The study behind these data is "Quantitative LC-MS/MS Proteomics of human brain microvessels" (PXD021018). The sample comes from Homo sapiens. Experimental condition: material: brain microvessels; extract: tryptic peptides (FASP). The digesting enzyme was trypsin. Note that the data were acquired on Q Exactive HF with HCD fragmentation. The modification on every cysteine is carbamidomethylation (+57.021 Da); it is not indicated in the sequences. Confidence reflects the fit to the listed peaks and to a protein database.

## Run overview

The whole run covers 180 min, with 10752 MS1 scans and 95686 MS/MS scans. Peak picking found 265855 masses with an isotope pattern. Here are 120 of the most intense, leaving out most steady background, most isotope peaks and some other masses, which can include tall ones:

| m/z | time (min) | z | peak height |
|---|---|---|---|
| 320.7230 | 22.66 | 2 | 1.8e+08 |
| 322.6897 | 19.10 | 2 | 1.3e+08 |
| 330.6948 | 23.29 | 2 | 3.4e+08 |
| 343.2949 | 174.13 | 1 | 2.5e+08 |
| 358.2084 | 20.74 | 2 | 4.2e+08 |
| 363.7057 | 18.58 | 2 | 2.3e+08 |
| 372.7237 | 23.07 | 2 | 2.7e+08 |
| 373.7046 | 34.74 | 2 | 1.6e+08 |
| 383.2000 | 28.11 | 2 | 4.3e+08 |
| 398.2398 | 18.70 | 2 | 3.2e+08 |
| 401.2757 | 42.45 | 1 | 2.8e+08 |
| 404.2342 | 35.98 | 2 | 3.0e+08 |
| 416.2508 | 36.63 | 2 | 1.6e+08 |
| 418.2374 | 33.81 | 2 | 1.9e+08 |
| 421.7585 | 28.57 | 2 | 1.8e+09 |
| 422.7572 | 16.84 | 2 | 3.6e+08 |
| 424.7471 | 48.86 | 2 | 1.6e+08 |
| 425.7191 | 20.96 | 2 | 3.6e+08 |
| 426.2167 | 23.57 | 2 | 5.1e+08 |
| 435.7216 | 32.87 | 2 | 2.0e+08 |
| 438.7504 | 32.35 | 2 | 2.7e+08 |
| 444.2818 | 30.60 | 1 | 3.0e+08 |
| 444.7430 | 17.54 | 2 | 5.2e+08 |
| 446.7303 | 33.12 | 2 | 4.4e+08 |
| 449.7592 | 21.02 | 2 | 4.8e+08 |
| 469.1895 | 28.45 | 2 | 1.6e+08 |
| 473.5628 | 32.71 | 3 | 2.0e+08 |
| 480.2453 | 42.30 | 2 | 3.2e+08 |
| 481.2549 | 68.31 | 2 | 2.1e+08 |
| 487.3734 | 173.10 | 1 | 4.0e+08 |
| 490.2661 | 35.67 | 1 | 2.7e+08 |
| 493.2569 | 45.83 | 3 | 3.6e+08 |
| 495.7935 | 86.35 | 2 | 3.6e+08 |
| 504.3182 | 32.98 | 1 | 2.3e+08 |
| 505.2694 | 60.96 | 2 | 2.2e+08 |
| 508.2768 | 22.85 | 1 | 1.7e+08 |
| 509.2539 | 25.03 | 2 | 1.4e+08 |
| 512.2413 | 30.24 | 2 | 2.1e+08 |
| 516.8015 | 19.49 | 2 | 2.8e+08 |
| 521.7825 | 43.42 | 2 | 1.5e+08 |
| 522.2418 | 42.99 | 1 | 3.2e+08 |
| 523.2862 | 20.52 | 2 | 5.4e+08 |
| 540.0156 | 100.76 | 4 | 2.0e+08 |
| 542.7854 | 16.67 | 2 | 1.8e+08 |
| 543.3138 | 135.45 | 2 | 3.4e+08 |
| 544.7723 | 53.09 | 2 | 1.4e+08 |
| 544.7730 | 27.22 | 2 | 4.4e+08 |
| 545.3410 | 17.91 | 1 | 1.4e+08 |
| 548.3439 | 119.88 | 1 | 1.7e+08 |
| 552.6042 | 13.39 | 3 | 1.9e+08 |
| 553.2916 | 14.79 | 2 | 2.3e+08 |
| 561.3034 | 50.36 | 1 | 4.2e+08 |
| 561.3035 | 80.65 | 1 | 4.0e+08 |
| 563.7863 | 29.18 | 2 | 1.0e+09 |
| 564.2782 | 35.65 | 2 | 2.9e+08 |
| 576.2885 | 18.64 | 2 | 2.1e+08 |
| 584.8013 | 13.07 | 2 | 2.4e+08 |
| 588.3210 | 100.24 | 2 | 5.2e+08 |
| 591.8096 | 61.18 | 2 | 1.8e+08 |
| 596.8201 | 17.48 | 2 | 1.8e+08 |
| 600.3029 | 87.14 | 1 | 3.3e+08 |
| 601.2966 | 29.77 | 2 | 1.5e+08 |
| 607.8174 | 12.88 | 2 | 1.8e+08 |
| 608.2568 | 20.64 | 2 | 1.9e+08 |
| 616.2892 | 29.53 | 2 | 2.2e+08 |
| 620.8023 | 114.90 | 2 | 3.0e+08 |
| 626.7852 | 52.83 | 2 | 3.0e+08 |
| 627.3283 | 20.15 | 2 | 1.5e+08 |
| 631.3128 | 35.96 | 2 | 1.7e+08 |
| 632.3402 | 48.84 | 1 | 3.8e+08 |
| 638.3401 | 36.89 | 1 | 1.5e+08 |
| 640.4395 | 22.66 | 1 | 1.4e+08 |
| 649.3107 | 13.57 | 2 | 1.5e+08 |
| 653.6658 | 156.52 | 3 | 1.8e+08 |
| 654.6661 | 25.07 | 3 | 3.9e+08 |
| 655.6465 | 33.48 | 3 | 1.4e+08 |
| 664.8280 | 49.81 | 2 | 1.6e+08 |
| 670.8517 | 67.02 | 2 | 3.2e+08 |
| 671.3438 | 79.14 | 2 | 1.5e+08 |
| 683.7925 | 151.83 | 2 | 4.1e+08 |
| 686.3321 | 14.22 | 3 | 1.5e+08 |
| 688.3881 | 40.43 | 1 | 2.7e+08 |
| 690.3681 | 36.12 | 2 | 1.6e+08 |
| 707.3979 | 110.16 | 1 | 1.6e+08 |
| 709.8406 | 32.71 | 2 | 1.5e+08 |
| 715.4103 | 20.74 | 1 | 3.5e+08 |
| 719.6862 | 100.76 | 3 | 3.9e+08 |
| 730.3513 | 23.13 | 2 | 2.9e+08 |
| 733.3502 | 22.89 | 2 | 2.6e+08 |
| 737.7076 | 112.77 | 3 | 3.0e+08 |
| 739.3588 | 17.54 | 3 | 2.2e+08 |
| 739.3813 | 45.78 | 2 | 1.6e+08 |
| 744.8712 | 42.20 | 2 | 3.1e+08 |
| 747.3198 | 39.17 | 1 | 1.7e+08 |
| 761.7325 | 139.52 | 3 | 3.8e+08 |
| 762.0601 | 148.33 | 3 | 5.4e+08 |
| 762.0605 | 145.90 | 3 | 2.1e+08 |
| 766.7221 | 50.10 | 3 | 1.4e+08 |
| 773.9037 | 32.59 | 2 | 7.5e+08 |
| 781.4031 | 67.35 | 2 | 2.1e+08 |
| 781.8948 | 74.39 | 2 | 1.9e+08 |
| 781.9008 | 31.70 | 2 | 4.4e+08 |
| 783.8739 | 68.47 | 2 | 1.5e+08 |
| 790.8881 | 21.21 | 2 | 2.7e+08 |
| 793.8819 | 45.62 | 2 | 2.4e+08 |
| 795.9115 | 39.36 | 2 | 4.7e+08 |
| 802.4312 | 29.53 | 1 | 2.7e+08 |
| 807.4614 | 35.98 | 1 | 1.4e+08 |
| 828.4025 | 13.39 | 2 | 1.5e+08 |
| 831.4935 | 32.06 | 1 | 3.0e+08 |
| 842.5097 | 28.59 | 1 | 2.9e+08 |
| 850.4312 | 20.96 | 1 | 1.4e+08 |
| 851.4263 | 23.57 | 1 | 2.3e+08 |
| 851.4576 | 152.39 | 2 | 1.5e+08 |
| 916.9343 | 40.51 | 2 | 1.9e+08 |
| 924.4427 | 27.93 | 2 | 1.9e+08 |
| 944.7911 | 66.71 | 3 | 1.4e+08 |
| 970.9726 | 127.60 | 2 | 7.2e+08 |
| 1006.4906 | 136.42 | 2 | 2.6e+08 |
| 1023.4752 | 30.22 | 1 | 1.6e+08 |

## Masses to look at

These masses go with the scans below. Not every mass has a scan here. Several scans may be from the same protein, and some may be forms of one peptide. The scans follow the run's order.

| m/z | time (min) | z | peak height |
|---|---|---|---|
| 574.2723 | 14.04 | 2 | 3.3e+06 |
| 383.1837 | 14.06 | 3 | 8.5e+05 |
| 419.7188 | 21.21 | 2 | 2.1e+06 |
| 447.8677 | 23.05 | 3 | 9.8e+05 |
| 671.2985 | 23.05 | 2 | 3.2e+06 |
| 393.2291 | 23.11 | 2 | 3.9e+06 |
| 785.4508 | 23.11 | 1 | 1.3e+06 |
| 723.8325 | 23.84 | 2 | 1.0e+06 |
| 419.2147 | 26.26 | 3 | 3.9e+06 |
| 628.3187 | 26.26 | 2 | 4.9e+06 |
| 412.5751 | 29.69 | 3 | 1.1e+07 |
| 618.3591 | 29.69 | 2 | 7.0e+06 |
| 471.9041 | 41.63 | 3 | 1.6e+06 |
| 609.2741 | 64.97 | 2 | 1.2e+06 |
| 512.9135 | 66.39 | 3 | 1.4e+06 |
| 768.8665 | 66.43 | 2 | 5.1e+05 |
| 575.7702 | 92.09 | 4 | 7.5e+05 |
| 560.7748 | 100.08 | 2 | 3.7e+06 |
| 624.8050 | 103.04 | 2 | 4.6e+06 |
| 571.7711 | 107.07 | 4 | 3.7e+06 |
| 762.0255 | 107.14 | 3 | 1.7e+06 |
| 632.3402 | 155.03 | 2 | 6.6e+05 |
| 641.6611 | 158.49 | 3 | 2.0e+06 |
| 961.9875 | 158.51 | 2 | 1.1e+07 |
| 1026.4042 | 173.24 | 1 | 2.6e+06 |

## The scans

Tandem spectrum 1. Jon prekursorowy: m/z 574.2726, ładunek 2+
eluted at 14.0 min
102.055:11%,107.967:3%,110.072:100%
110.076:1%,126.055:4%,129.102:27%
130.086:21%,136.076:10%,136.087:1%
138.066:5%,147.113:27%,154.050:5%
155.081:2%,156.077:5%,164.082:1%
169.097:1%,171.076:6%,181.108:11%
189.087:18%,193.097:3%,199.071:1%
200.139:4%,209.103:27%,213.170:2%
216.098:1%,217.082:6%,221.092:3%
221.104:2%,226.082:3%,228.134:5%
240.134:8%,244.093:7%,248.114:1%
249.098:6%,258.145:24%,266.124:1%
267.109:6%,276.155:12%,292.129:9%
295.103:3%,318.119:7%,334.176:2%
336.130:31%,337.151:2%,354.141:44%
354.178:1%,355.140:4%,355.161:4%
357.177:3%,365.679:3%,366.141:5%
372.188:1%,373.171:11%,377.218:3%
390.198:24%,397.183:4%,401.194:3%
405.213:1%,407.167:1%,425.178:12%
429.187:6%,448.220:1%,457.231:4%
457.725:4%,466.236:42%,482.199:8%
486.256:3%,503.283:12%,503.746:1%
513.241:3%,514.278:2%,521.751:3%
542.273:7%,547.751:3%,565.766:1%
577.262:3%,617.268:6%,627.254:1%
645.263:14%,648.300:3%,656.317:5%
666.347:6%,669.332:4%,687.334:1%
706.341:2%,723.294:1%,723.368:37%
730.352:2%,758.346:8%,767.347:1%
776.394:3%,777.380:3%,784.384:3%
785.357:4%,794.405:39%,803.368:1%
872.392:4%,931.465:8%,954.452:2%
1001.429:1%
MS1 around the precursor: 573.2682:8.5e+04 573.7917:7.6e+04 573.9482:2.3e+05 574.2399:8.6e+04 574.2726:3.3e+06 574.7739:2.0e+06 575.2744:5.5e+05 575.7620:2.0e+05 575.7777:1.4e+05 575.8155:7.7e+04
Peak assignments: 147.113 y1 +K, 276.155 y2 +E, 390.198 y3 +N, 503.283 y4 +L, 666.347 y5 +Y, 723.368 y6 +G, 794.405 y7 +A, 931.465 y8 +H, 466.236 y8²⁺, 217.082 b2 +SE, 354.141 b3 +H, 425.178 b4 +A, 482.199 b5 +G, 645.263 b6 +Y, 758.346 b7 +L, 872.392 b8 +N, 1001.429 b9 +E, 129.102 y1-H2O, 130.086 y1-NH3, 258.145 y2-H2O, 372.188 y3-H2O, 373.171 y3-NH3, 486.256 y4-NH3, 706.341 y6-NH3, 776.394 y7-H2O, 777.380 y7-NH3, 457.231 y8-H2O²⁺, 457.725 y8-NH3²⁺, 521.751 y9-H2O²⁺, 199.071 b2-H2O, 336.130 b3-H2O, 407.167 b4-H2O, 627.254 b6-H2O, 189.087 a2, 397.183 a4, 617.268 a6, 730.352 a7, 181.108 internal HA-CO, 193.097 internal GY-CO, 200.139 internal LN-CO, 209.103 internal HA, 216.098 internal NE-CO, 221.092 internal GY, 226.082 internal NE-H2O, 228.134 internal LN, 244.093 internal NE, 249.098 internal EH-H2O, 266.124 internal HAG, 267.109 internal EH, 292.129 internal AGY, 334.176 internal GYL, 357.177 internal LNE, 405.213 internal AGYL, 429.187 internal HAGY, 448.220 internal GYLN, 102.055 immonium E, 110.072 immonium H, 136.076 immonium Y
Rank 1: SEHAGYLNEK
How sure: 99%
Protein: SPARC-like protein 1 (SPARCL1, Q14515)

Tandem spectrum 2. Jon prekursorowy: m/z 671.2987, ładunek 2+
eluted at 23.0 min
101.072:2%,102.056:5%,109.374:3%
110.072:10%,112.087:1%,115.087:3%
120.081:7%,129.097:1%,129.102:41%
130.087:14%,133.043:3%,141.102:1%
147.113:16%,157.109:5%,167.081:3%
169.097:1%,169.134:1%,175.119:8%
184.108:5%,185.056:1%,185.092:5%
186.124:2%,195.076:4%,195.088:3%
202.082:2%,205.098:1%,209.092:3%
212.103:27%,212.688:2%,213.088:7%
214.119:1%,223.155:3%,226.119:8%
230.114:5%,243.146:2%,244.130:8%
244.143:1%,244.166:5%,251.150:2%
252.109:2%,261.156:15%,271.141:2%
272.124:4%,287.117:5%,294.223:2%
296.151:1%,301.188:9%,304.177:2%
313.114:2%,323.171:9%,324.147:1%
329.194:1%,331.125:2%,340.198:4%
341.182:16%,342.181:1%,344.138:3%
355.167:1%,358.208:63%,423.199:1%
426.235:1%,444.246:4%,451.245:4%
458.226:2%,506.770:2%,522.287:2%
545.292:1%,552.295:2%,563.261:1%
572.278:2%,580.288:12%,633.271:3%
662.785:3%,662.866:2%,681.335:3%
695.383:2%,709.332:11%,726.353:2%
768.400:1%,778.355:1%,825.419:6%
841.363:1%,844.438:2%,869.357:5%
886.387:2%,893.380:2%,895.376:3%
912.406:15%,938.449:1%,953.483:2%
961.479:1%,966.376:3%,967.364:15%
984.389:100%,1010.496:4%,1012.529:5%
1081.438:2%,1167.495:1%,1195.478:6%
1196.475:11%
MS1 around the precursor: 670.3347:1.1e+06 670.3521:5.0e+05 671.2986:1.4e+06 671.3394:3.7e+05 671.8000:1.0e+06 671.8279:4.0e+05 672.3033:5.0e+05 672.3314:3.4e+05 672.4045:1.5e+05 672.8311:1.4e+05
Peak assignments: 147.113 y1 +K, 261.156 y2 +N, 358.208 y3 +P, 633.271 y5 +CD, 304.177 b2 +RF, 451.245 b3 +F, 580.288 b4 +E, 709.332 b5 +E, 355.167 b5²⁺, 869.357 b6 +C, 984.389 b7 +D, 1081.438 b8 +P, 1195.478 b9 +N, 129.102 y1-H2O, 130.087 y1-NH3, 243.146 y2-H2O, 244.130 y2-NH3, 340.198 y3-H2O, 341.182 y3-NH3, 563.261 b4-NH3, 966.376 b7-H2O, 967.364 b7-NH3, 552.295 a4, 681.335 a5, 841.363 a6, 1167.495 a9, 662.785 precursor-NH3²⁺, 184.108 internal PN-CO, 185.092 internal DP-CO, 212.103 internal PN, 213.088 internal DP, 102.056 immonium E, 112.087 immonium R-NH3, 120.081 immonium F, 133.043 immonium C(cam)
Rank 1: RFFEECDPNK
How sure: 99%
Protein: SPARC-like protein 1 (SPARCL1, Q14515)

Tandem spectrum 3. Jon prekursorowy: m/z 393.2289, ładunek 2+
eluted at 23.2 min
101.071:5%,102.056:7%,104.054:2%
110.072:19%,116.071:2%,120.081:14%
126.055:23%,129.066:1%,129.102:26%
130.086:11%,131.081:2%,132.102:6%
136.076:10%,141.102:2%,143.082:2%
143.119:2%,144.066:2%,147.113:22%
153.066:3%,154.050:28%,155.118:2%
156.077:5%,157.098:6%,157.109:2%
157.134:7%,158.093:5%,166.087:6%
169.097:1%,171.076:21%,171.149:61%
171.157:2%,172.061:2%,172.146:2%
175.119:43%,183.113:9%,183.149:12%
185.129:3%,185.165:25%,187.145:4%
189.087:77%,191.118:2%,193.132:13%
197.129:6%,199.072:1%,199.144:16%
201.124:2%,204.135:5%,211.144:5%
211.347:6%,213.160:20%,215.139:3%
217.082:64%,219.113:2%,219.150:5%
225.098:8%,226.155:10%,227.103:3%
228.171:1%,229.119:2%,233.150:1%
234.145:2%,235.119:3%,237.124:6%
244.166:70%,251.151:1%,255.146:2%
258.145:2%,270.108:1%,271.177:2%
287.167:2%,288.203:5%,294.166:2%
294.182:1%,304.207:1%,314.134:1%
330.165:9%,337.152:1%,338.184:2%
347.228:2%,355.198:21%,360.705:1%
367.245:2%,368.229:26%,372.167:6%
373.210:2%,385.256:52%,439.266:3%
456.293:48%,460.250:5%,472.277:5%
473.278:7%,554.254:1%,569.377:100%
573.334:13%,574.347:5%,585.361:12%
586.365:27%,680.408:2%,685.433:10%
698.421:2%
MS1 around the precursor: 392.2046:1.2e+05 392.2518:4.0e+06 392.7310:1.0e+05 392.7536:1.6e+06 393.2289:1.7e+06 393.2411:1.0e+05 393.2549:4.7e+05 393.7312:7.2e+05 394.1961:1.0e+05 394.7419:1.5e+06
Peak assignments: 175.119 y1 +R, 288.203 y2 +L, 385.256 y3 +P, 456.293 y4 +A, 569.377 y5 +L, 698.421 y6 +E, 217.082 b2 +SE, 330.165 b3 +L, 157.109 y1-H2O, 158.093 y1-NH3, 271.177 y2-NH3, 367.245 y3-H2O, 368.229 y3-NH3, 439.266 y4-NH3, 680.408 y6-H2O, 199.072 b2-H2O, 189.087 a2, 102.056 immonium E
Rank 1: SELAPLR
How sure: 99%
Protein: SPARC-like protein 1 (SPARCL1, Q14515)

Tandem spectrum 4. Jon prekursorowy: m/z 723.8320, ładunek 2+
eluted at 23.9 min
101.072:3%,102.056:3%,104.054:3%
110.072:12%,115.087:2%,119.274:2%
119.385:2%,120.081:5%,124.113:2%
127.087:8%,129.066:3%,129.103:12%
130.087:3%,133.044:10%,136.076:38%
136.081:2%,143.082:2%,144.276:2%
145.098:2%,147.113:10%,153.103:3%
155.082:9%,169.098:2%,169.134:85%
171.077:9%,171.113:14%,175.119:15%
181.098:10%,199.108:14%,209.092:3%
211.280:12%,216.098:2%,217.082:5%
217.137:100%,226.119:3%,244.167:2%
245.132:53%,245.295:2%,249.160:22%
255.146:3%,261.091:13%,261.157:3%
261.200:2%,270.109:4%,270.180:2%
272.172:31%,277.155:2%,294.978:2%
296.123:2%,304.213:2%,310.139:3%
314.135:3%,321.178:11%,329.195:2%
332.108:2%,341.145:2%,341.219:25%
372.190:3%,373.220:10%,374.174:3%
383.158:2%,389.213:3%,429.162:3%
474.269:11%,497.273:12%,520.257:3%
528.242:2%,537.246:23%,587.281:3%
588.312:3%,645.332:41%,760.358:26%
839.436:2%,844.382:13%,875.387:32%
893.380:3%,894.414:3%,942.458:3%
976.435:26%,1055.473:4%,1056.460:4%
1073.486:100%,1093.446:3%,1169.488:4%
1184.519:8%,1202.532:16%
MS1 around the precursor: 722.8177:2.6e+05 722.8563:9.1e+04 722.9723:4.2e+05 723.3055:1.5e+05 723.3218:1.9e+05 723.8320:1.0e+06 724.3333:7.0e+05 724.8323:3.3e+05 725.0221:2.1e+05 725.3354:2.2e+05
Peak assignments: 175.119 y1 +R, 272.172 y2 +P, 373.220 y3 +T, 474.269 y4 +T, 588.312 y5 +N, 645.332 y6 +G, 760.358 y7 +D, 875.387 y8 +D, 976.435 y9 +T, 1073.486 y10 +P, 537.246 y10²⁺, 1202.532 y11 +E, 245.132 b2 +LM, 374.174 b3 +E, 255.146 y2-NH3, 1055.473 y10-H2O, 1056.460 y10-NH3, 528.242 y10-H2O²⁺, 1184.519 y11-H2O, 217.137 a2, 171.113 internal PT-CO, 181.098 internal PT-H2O, 199.108 internal PT, 216.098 internal NT, 217.082 internal TD, 261.091 internal ME, 296.123 internal PTD-H2O, 314.135 internal PTD, 332.108 internal TDD, 429.162 internal PTDD, 102.056 immonium E, 104.054 immonium M
Rank 1: LMEPTDDGNTTPR
How sure: 99%
Protein: SPARC-like protein 1 (SPARCL1, Q14515)

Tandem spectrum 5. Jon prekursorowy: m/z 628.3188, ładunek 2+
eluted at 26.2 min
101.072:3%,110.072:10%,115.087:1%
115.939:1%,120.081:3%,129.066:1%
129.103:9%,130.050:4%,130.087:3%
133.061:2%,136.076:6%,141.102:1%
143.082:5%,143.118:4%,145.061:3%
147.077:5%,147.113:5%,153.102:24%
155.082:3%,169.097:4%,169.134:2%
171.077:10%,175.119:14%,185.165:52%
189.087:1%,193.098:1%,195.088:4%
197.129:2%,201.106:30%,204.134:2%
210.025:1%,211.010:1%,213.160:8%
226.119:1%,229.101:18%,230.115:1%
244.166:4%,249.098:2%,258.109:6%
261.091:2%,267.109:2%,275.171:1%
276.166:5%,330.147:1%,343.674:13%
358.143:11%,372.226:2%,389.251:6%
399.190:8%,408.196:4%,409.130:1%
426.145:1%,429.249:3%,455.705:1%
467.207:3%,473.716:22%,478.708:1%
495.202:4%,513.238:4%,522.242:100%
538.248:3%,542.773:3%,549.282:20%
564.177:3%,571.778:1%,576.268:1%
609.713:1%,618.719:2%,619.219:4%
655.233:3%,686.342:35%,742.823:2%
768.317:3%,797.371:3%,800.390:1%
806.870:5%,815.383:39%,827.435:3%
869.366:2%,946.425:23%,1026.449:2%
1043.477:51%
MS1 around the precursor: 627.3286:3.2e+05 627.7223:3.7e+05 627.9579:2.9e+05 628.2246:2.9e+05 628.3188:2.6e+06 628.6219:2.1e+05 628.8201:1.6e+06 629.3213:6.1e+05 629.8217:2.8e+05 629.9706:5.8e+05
Peak assignments: 175.119 y1 +R, 276.166 y2 +T, 389.251 y3 +I, 549.282 y4 +C, 686.342 y5 +H, 343.674 y5²⁺, 815.383 y6 +E, 408.196 y6²⁺, 946.425 y7 +M, 473.716 y7²⁺, 1043.477 y8 +P, 522.242 y8²⁺, 571.778 y9²⁺ +V, 213.160 b2 +LV, 372.226 y3-NH3, 797.371 y6-H2O, 399.190 y6-H2O²⁺, 1026.449 y8-NH3, 513.238 y8-H2O²⁺, 185.165 a2, 169.134 internal VP-CO, 197.129 internal VP, 201.106 internal PM-CO, 229.101 internal PM, 249.098 internal EH-H2O, 261.091 internal ME, 267.109 internal EH, 358.143 internal PME, 495.202 internal PMEH, 655.233 internal PMEHC, 768.317 internal PMEHCI, 110.072 immonium H
Rank 1: LVPMEHCITR
How sure: 99%
Protein: SPARC-like protein 1 (SPARCL1, Q14515)

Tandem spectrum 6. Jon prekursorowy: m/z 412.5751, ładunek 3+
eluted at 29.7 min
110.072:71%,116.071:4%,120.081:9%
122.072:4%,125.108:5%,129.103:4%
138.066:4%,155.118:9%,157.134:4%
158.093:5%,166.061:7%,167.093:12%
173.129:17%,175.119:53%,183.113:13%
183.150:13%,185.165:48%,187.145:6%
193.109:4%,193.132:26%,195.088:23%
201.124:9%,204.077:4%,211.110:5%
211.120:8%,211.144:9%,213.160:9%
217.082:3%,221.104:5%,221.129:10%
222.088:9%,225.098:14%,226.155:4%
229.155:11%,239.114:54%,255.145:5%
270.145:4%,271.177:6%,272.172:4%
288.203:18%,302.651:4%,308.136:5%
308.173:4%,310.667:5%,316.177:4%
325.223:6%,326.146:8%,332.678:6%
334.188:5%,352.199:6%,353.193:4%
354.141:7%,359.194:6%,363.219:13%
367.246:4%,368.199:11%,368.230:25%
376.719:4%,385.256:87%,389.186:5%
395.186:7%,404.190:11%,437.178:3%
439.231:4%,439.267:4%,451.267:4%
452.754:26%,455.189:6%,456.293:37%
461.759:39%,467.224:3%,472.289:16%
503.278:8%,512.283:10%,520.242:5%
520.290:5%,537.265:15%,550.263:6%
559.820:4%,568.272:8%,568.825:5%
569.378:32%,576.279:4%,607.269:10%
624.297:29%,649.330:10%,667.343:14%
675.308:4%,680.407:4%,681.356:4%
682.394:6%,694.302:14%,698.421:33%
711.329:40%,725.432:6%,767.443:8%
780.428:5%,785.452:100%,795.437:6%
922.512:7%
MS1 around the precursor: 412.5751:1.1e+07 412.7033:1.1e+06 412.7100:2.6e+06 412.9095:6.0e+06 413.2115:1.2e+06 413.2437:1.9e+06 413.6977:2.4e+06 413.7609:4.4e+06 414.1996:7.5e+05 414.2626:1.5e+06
Compared with scan 3, this peptide measures about 450.26 Da heavier. Recurring here: scan 3's y1, y2, y3, y4, y5 and y6. Moved by the same mass: scan 3's b2 to 667.343 (b6 here), b3 to 780.428 (b7 here).
Peak assignments: 175.119 y1 +R, 288.203 y2 +L, 385.256 y3 +P, 193.132 y3²⁺, 456.293 y4 +A, 569.378 y5 +L, 698.421 y6 +E, 785.452 y7 +S, 922.512 y8 +H, 461.759 y8²⁺, 308.173 y8³⁺, 512.283 y9²⁺ +T, 568.825 y10²⁺ +L, 213.160 b2 +VL, 451.267 b4 +TH, 667.343 b6 +SE, 780.428 b7 +L, 158.093 y1-NH3, 271.177 y2-NH3, 367.246 y3-H2O, 368.230 y3-NH3, 439.267 y4-NH3, 680.407 y6-H2O, 767.443 y7-H2O, 452.754 y8-H2O²⁺, 503.278 y9-H2O²⁺, 559.820 y10-H2O²⁺, 520.290 b5-H2O, 649.330 b6-H2O, 185.165 a2, 183.150 internal PL-CO, 211.120 internal TH-CO, 211.144 internal PL, 217.082 internal SE, 221.104 internal TH-H2O, 225.098 internal HS, 239.114 internal TH, 308.136 internal THS-H2O, 326.146 internal THS, 334.188 internal LTH-H2O, 352.199 internal LTH, 354.141 internal HSE, 439.231 internal LTHS, 455.189 internal THSE, 467.224 internal HSEL, 110.072 immonium H
Rank 1: VLTHSELAPLR
How sure: 99%
Protein: SPARC-like protein 1 (SPARCL1, Q14515)

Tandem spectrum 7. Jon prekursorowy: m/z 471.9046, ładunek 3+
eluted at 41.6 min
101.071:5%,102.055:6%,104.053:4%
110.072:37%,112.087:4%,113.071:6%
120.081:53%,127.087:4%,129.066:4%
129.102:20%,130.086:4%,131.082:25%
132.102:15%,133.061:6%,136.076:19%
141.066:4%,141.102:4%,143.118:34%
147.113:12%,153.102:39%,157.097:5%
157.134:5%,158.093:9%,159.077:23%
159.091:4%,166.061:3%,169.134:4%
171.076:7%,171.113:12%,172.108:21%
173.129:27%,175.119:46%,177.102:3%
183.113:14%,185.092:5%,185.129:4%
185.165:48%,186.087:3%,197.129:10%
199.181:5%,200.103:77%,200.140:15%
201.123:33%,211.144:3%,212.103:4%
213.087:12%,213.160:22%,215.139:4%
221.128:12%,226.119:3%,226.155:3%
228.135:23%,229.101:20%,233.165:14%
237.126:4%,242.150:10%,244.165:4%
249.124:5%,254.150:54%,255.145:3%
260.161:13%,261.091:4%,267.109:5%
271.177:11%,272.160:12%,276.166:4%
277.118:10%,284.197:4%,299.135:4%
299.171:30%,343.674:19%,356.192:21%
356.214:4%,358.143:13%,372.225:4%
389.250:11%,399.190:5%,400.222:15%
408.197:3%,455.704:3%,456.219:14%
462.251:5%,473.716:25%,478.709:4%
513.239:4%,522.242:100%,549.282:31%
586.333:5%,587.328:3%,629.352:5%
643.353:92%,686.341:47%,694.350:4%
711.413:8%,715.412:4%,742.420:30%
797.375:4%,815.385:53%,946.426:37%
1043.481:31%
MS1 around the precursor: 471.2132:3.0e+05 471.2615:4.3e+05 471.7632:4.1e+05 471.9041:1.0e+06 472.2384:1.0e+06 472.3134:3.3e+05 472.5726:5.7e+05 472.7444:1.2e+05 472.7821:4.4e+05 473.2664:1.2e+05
Compared with scan 5, the neutral mass is about 158.07 Da heavier. The peaks in common include scan 5's y5, y5²⁺, y6, y6²⁺, y7, y7²⁺, y8 and y8²⁺.
Peak assignments: 175.119 y1 +R, 276.166 y2 +T, 389.250 y3 +I, 549.282 y4 +C, 686.341 y5 +H, 343.674 y5²⁺, 815.385 y6 +E, 408.197 y6²⁺, 946.426 y7 +M, 473.716 y7²⁺, 1043.481 y8 +P, 522.242 y8²⁺, 159.077 b2 +AS, 272.160 b3 +L, 158.093 y1-NH3, 372.225 y3-NH3, 797.375 y6-H2O, 399.190 y6-H2O²⁺, 141.066 b2-H2O, 254.150 b3-H2O, 131.082 a2, 244.165 a3, 358.143 internal PME, 102.055 immonium E, 104.053 immonium M, 110.072 immonium H, 112.087 immonium R-NH3
Rank 1: ASLVPMEHCITR
How sure: 99%
Protein: SPARC-like protein 1 (SPARCL1, Q14515)

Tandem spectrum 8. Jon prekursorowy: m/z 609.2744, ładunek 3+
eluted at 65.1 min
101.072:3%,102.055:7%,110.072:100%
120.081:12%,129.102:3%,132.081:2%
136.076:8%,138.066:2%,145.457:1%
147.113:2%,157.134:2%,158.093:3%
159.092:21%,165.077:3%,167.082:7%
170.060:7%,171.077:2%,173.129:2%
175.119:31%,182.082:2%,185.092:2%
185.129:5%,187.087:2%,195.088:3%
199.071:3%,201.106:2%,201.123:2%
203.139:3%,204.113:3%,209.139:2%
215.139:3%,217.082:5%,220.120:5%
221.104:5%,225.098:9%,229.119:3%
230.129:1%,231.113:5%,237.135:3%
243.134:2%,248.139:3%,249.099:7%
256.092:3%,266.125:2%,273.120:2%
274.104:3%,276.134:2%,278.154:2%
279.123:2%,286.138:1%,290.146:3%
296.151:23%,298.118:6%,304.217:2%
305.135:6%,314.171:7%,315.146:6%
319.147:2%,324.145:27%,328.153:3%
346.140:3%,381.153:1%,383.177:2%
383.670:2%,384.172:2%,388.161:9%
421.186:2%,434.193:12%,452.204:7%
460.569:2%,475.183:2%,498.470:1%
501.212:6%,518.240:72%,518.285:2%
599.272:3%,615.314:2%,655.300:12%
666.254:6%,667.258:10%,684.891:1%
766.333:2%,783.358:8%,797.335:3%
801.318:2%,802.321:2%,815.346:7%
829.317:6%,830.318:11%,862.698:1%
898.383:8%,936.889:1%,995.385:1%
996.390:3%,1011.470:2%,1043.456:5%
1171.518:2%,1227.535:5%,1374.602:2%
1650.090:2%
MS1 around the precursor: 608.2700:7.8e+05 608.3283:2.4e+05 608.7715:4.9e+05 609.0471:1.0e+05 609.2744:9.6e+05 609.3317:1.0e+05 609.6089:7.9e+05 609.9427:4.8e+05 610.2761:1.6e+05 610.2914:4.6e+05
Peak assignments: 175.119 y1 +R, 290.146 y2 +D, 421.186 y3 +M, 518.240 y4 +P, 655.300 y5 +H, 328.153 y5²⁺, 783.358 y6 +Q, 898.383 y7 +D, 1011.470 y8 +L, 1227.535 y10 +SE, 1374.602 y11 +F, 324.145 b2 +HW, 452.204 b3 +Q, 599.272 b4 +F, 815.346 b6 +SE, 1043.456 b8 +LD, 1171.518 b9 +Q, 158.093 y1-NH3, 273.120 y2-NH3, 501.212 y4-NH3, 319.147 y5-H2O²⁺, 766.333 y6-NH3, 383.177 y6-H2O²⁺, 383.670 y6-NH3²⁺, 434.193 b3-H2O, 797.335 b6-H2O, 296.151 a2, 199.071 internal SE-H2O, 201.123 internal LD-CO, 215.139 internal EL-CO, 217.082 internal SE, 229.119 internal LD, 243.134 internal EL, 248.139 internal QF-CO, 266.125 internal QH, 276.134 internal QF, 315.146 internal WQ, 381.153 internal DQH, 101.072 immonium Q, 102.055 immonium E, 110.072 immonium H, 120.081 immonium F, 159.092 immonium W
Rank 1: HWQFSELDQHPMDR
How sure: 99%
Protein: SPARC-like protein 1 (SPARCL1, Q14515)

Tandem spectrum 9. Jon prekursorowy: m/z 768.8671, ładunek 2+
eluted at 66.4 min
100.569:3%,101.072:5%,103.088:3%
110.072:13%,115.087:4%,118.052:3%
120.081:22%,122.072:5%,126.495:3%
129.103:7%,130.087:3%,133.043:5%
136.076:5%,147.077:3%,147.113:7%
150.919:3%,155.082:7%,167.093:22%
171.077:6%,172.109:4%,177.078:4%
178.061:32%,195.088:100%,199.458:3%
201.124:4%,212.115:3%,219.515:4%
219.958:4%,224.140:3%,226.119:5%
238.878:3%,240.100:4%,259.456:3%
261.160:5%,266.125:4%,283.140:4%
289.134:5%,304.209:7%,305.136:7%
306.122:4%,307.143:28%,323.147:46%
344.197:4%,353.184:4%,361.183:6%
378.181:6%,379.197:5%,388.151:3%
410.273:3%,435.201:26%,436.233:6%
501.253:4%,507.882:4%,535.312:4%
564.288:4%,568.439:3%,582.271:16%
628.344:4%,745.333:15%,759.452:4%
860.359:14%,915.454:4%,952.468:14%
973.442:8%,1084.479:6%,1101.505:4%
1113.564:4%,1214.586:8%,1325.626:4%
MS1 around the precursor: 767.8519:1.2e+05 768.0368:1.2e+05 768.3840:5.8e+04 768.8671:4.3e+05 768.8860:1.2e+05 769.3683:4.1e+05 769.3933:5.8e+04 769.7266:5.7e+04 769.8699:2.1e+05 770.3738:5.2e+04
Peak assignments: 147.113 y1 +K, 307.143 y2 +C, 378.181 y3 +A, 435.201 y4 +G, 582.271 y5 +F, 745.333 y6 +Y, 860.359 y7 +D, 973.442 y8 +L, 1101.505 y9 +Q, 1214.586 y10 +L, 195.088 b2 +GH, 323.147 b3 +Q, 436.233 b4 +L, 564.288 b5 +Q, 129.103 y1-H2O, 130.087 y1-NH3, 289.134 y2-H2O, 1084.479 y9-NH3, 1325.626 y11-NH3, 177.078 b2-H2O, 305.136 b3-H2O, 306.122 b3-NH3, 167.093 a2, 266.125 internal HQ, 101.072 immonium Q, 110.072 immonium H, 120.081 immonium F, 133.043 immonium C(cam), 136.076 immonium Y
Rank 1: GHQLQLDYFGACK
How sure: 99%
Protein: SPARC-like protein 1 (SPARCL1, Q14515)

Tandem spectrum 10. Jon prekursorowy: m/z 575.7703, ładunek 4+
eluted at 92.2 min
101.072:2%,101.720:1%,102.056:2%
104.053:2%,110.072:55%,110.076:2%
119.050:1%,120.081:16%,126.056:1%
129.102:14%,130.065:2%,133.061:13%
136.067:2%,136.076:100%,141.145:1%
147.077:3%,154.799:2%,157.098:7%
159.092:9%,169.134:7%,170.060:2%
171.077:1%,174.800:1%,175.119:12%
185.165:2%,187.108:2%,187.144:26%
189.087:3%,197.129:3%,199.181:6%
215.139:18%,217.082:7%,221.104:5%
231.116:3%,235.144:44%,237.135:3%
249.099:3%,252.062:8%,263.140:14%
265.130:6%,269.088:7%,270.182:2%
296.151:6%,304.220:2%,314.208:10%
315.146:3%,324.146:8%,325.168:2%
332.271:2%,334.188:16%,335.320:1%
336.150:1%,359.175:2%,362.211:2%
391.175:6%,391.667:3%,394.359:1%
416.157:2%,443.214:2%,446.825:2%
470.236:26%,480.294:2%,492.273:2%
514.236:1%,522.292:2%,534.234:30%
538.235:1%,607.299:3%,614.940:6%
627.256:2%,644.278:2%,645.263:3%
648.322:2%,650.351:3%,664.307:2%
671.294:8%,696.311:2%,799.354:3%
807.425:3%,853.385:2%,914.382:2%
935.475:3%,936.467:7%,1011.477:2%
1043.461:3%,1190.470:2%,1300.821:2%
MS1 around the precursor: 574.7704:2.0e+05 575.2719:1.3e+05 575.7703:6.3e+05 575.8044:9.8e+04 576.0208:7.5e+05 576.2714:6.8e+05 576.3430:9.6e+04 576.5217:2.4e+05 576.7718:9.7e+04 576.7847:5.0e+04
Peak assignments: 175.119 y1 +R, 534.234 y4 +PM(ox)D, 671.294 y5 +H, 336.150 y5²⁺, 799.354 y6 +Q, 914.382 y7 +D, 514.236 y8²⁺ +L, 263.140 b2 +VY, 470.236 y4-CH4SO, 607.299 y5-CH4SO, 391.175 y6-H2O²⁺, 391.667 y6-NH3²⁺, 235.144 a2, 169.134 internal PV-CO, 189.087 internal SE-CO, 197.129 internal PV, 217.082 internal SE, 237.135 internal VH, 296.151 internal HW-CO, 315.146 internal WQ, 324.146 internal HW, 334.188 internal PVH, 648.322 internal PVHWQ, 101.072 immonium Q, 102.056 immonium E, 104.053 immonium M, 110.072 immonium H, 120.081 immonium F, 136.076 immonium Y, 159.092 immonium W
Rank 1: VYPVHWQFSELDQHPM(ox)DR
How sure: 55%
Close rivals: VYPVHWQFSELDQHP(ox)MDR (confidence 30%)
Protein: SPARC-like protein 1 (SPARCL1, Q14515)

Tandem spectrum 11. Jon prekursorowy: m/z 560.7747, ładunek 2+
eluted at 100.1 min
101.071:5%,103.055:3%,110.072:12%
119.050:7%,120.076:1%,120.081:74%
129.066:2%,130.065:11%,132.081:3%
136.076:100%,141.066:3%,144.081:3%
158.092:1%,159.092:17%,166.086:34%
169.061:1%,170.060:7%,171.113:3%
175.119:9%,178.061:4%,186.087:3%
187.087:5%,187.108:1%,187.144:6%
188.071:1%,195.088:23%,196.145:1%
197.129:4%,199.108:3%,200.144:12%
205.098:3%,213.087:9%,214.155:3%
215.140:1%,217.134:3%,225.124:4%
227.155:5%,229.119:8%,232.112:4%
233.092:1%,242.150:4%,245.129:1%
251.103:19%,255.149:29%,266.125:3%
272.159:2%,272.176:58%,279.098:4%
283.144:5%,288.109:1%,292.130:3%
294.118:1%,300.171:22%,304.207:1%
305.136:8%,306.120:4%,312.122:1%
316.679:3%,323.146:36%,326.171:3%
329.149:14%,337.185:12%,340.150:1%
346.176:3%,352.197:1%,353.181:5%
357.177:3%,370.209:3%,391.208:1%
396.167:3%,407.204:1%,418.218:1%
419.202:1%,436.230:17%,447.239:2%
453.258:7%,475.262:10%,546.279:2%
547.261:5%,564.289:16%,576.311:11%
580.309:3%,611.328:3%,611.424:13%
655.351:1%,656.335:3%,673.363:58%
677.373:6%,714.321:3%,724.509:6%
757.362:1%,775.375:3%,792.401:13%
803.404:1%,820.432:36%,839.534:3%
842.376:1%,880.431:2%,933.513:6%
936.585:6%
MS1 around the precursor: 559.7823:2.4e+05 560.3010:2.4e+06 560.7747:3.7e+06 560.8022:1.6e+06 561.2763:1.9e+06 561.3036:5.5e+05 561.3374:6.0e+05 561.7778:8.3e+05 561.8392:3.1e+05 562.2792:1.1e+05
Compared with scan 9, the neutral mass is about 416.18 Da lighter. Recurring here: that scan's b2, b3, b4 and b5. Shifted by that mass: that scan's y5 to 166.086 (y1 here), y6 to 329.149 (y2 here).
Peak assignments: 166.086 y1 +F, 329.149 y2 +Y, 195.088 b2 +GH, 323.146 b3 +Q, 436.230 b4 +L, 564.289 b5 +Q, 677.373 b6 +L, 792.401 b7 +D, 305.136 b3-H2O, 306.120 b3-NH3, 418.218 b4-H2O, 419.202 b4-NH3, 546.279 b5-H2O, 547.261 b5-NH3, 775.375 b7-NH3, 214.155 internal QL-CO, 229.119 internal LD, 242.150 internal QL, 251.103 internal DY-CO, 266.125 internal HQ, 279.098 internal DY, 357.177 internal QLD, 370.209 internal QLQ, 101.071 immonium Q, 110.072 immonium H, 120.081 immonium F, 136.076 immonium Y
Rank 1: GHQLQLDYF
How sure: 99%
Protein: SPARC-like protein 1 (SPARCL1, Q14515)

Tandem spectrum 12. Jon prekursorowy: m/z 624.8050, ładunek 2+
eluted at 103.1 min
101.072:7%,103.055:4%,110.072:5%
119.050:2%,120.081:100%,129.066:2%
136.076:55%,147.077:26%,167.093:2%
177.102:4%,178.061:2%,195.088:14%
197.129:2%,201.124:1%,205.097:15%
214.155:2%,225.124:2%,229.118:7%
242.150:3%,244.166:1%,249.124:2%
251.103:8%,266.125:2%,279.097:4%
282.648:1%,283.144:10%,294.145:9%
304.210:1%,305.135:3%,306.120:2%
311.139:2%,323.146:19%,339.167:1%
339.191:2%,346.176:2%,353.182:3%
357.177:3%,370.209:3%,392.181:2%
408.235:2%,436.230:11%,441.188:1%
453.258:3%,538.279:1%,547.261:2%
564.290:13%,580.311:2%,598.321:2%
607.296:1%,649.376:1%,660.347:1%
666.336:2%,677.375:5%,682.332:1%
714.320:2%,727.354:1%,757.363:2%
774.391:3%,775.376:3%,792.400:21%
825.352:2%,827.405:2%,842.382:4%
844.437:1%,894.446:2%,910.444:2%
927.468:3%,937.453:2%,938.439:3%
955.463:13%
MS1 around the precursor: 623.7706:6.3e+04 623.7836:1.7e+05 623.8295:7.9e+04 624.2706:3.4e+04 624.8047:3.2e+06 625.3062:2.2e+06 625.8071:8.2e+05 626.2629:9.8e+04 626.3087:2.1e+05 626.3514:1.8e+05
Compared with scan 11, the neutral mass is about 128.06 Da heavier. Shared peaks include scan 11's b2, b3, b4, b5, b6 and b7. Moved by the same mass: that scan's y1 to 294.145 (y3 here).
Peak assignments: 147.077 y2 +GA, 294.145 y3 +F, 195.088 b2 +GH, 323.146 b3 +Q, 436.230 b4 +L, 564.290 b5 +Q, 282.648 b5²⁺, 677.375 b6 +L, 339.191 b6²⁺, 792.400 b7 +D, 955.463 b8 +Y, 129.066 y2-H2O, 305.135 b3-H2O, 306.120 b3-NH3, 547.261 b5-NH3, 660.347 b6-NH3, 774.391 b7-H2O, 775.376 b7-NH3, 937.453 b8-H2O, 938.439 b8-NH3, 167.093 a2, 408.235 a4, 649.376 a6, 927.468 a8, 177.102 internal FG-CO, 201.124 internal LD-CO, 205.097 internal FG, 214.155 internal QL-CO, 229.118 internal LD, 242.150 internal QL, 251.103 internal DY-CO, 266.125 internal HQ, 279.097 internal DY, 283.144 internal YF-CO, 311.139 internal YF, 357.177 internal QLD, 370.209 internal QLQ, 392.181 internal LDY, 101.072 immonium Q, 110.072 immonium H, 120.081 immonium F, 136.076 immonium Y
Rank 1: GHQLQLDYFGA
How sure: 99%
Protein: SPARC-like protein 1 (SPARCL1, Q14515)

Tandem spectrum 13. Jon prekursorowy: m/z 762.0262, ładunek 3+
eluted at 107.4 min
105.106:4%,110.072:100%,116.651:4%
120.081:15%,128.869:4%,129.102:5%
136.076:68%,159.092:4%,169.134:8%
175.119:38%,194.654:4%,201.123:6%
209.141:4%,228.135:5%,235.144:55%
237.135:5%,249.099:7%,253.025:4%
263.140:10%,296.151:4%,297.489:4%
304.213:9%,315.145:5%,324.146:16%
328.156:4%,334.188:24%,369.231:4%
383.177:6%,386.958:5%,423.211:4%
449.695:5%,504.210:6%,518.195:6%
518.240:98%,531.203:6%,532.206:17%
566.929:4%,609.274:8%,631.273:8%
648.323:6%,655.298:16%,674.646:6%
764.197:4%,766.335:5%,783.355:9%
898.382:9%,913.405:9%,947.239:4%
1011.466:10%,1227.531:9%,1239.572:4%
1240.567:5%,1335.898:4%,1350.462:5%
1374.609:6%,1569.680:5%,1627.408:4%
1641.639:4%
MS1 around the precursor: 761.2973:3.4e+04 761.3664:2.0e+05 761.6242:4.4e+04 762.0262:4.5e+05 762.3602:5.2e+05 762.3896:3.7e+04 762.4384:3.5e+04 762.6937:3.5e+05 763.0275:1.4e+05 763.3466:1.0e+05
Relative to scan 8, the neutral mass is about 458.26 Da heavier. The peaks in common include that scan's y4, y5, y5²⁺, y6, y7, y8, y10 and y11.
Peak assignments: 175.119 y1 +R, 518.240 y4 +PMD, 655.298 y5 +H, 328.156 y5²⁺, 783.355 y6 +Q, 898.382 y7 +D, 449.695 y7²⁺, 1011.466 y8 +L, 1227.531 y10 +SE, 1374.609 y11 +F, 913.405 y14²⁺ +HWQ, 674.646 y16³⁺ +PV, 263.140 b2 +VY, 766.335 y6-NH3, 383.177 y6-H2O²⁺, 235.144 a2, 209.141 internal VH-CO, 237.135 internal VH, 296.151 internal HW-CO, 315.145 internal WQ, 324.146 internal HW, 334.188 internal PVH, 423.211 internal VHW, 648.323 internal PVHWQ, 110.072 immonium H, 120.081 immonium F, 136.076 immonium Y, 159.092 immonium W
Rank 1: VYPVHWQFSELDQHPMDR
How sure: 99%
Protein: SPARC-like protein 1 (SPARCL1, Q14515)

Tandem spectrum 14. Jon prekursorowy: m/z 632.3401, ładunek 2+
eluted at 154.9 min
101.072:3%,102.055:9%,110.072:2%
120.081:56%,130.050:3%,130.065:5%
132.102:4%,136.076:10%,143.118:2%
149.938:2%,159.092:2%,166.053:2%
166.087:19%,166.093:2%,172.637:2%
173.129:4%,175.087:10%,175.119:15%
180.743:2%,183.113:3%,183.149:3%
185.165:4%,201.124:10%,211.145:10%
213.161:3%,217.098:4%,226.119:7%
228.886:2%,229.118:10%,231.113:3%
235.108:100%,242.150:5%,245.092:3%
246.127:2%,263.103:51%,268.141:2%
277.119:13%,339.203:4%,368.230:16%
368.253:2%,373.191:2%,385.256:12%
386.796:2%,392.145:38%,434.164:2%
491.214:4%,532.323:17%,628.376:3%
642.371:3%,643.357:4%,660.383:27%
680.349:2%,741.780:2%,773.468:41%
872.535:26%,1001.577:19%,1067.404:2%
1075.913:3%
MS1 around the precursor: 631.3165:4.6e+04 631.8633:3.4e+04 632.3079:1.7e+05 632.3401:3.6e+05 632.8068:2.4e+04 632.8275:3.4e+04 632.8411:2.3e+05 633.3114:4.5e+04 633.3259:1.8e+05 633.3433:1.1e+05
Peak assignments: 175.119 y1 +R, 385.256 y3 +PL, 532.323 y4 +F, 660.383 y5 +Q, 773.468 y6 +I, 872.535 y7 +V, 1001.577 y8 +E, 263.103 b2 +DF, 392.145 b3 +E, 491.214 b4 +V, 368.230 y3-NH3, 643.357 y5-NH3, 245.092 b2-H2O, 235.108 a2, 183.149 internal PL-CO, 185.165 internal VI-CO, 201.124 internal EV-CO, 211.145 internal PL, 213.161 internal VI, 229.118 internal EV, 242.150 internal IQ, 277.119 internal FE, 101.072 immonium Q, 102.055 immonium E, 120.081 immonium F
Rank 1: DFEVIQFPLR
How sure: 99%
Protein: SPARC-like protein 1 (SPARCL1, Q14515)

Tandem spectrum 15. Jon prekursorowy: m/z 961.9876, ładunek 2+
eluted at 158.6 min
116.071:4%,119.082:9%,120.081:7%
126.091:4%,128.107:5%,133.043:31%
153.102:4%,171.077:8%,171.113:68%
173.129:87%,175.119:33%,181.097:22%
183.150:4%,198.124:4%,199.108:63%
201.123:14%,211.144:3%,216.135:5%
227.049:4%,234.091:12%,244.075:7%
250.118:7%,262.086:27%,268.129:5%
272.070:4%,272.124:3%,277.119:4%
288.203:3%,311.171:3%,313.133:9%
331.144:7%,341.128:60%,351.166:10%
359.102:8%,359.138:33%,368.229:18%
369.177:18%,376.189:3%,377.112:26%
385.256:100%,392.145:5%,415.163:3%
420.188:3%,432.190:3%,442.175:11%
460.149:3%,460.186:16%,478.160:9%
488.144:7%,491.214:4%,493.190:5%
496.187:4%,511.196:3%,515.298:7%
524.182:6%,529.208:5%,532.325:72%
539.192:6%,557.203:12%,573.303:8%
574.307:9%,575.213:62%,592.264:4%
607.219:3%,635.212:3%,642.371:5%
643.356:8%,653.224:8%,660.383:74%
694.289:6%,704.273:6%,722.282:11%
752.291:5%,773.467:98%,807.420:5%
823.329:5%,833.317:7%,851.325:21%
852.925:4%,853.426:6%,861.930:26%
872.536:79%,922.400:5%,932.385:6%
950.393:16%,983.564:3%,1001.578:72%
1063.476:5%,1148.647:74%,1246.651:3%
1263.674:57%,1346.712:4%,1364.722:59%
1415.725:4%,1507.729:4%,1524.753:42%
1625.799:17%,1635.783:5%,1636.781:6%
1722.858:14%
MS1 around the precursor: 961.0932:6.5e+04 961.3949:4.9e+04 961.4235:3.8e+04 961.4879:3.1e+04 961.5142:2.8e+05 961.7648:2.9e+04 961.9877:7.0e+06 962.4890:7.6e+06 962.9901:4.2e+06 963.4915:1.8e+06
Compared with scan 14, this peptide measures about 659.30 Da heavier. Shared peaks include scan 14's y1, y3, y4, y5, y6, y7 and y8. Shifted by that mass: scan 14's b2 to 922.400 (b8 here).
Peak assignments: 175.119 y1 +R, 288.203 y2 +L, 385.256 y3 +P, 532.325 y4 +F, 660.383 y5 +Q, 773.467 y6 +I, 872.536 y7 +V, 1001.578 y8 +E, 1148.647 y9 +F, 1263.674 y10 +D, 1364.722 y11 +T, 1524.753 y12 +C, 1625.799 y13 +T, 1722.858 y14 +P, 861.930 y14²⁺, 201.123 b2 +SI, 922.400 b8, 1635.783 b14, 368.229 y3-NH3, 515.298 y4-NH3, 643.356 y5-NH3, 983.564 y8-H2O, 1246.651 y10-NH3, 1346.712 y11-H2O, 1507.729 y12-NH3, 852.925 y14-H2O²⁺, 173.129 a2, 171.113 internal PT-CO, 181.097 internal PT-H2O, 183.150 internal IP-CO, 199.108 internal PT, 211.144 internal IP, 234.091 internal TC-CO, 244.075 internal TC-H2O, 262.086 internal TC, 277.119 internal FE, 341.128 internal PTC-H2O, 359.102 internal CTD-H2O, 359.138 internal PTC, 376.189 internal FEV, 377.112 internal CTD, 392.145 internal DFE, 460.186 internal PTCT, 478.160 internal TCTD, 491.214 internal DFEV, 493.190 internal TDFE, 524.182 internal CTDF, 575.213 internal PTCTD, 722.282 internal PTCTDF, 120.081 immonium F, 133.043 immonium C(cam), 853.426 y14-H2O²⁺+i, 1636.781 b14+i
Rank 1: SIPTCTDFEVIQFPLR
How sure: 99%
Protein: SPARC-like protein 1 (SPARCL1, Q14515)

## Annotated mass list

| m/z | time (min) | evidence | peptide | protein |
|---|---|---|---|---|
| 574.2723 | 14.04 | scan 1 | SEHAGYLNEK | SPARCL1 |
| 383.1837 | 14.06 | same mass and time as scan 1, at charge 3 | SEHAGYLNEK | SPARCL1 |
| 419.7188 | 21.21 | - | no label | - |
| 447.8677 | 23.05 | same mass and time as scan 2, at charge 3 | RFFEECDPNK | SPARCL1 |
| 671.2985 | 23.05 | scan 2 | RFFEECDPNK | SPARCL1 |
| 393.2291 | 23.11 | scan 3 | SELAPLR | SPARCL1 |
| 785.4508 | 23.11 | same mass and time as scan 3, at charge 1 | SELAPLR | SPARCL1 |
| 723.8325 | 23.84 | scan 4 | LMEPTDDGNTTPR | SPARCL1 |
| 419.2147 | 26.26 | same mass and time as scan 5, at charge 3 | LVPMEHCITR | SPARCL1 |
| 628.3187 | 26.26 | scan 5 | LVPMEHCITR | SPARCL1 |
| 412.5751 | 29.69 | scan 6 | VLTHSELAPLR | SPARCL1 |
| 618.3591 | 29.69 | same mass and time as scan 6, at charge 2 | VLTHSELAPLR | SPARCL1 |
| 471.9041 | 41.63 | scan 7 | ASLVPMEHCITR | SPARCL1 |
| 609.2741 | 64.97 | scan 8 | HWQFSELDQHPMDR | SPARCL1 |
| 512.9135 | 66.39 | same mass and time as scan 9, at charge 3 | GHQLQLDYFGACK | SPARCL1 |
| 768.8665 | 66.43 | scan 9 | GHQLQLDYFGACK | SPARCL1 |
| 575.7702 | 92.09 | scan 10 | VYPVHWQFSELDQHPM(ox)DR (site uncertain) | SPARCL1 |
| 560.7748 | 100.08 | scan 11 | GHQLQLDYF | SPARCL1 |
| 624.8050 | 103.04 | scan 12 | GHQLQLDYFGA | SPARCL1 |
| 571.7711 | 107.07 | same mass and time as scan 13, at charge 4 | VYPVHWQFSELDQHPMDR | SPARCL1 |
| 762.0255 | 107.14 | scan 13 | VYPVHWQFSELDQHPMDR | SPARCL1 |
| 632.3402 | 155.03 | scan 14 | DFEVIQFPLR | SPARCL1 |
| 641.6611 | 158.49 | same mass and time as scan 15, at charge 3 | SIPTCTDFEVIQFPLR | SPARCL1 |
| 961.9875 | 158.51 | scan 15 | SIPTCTDFEVIQFPLR | SPARCL1 |
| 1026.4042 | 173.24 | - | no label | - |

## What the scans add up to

- Scans 1, 2, 3, 4, 5, 6, 7, 8, 9, 10, 11, 12, 13, 14 and 15: 14 peptides of SPARC-like protein 1 (SPARCL1, Q14515). These scans cover residues 321-333, 498-526, 543-552 and 589-638 of its 664 residues.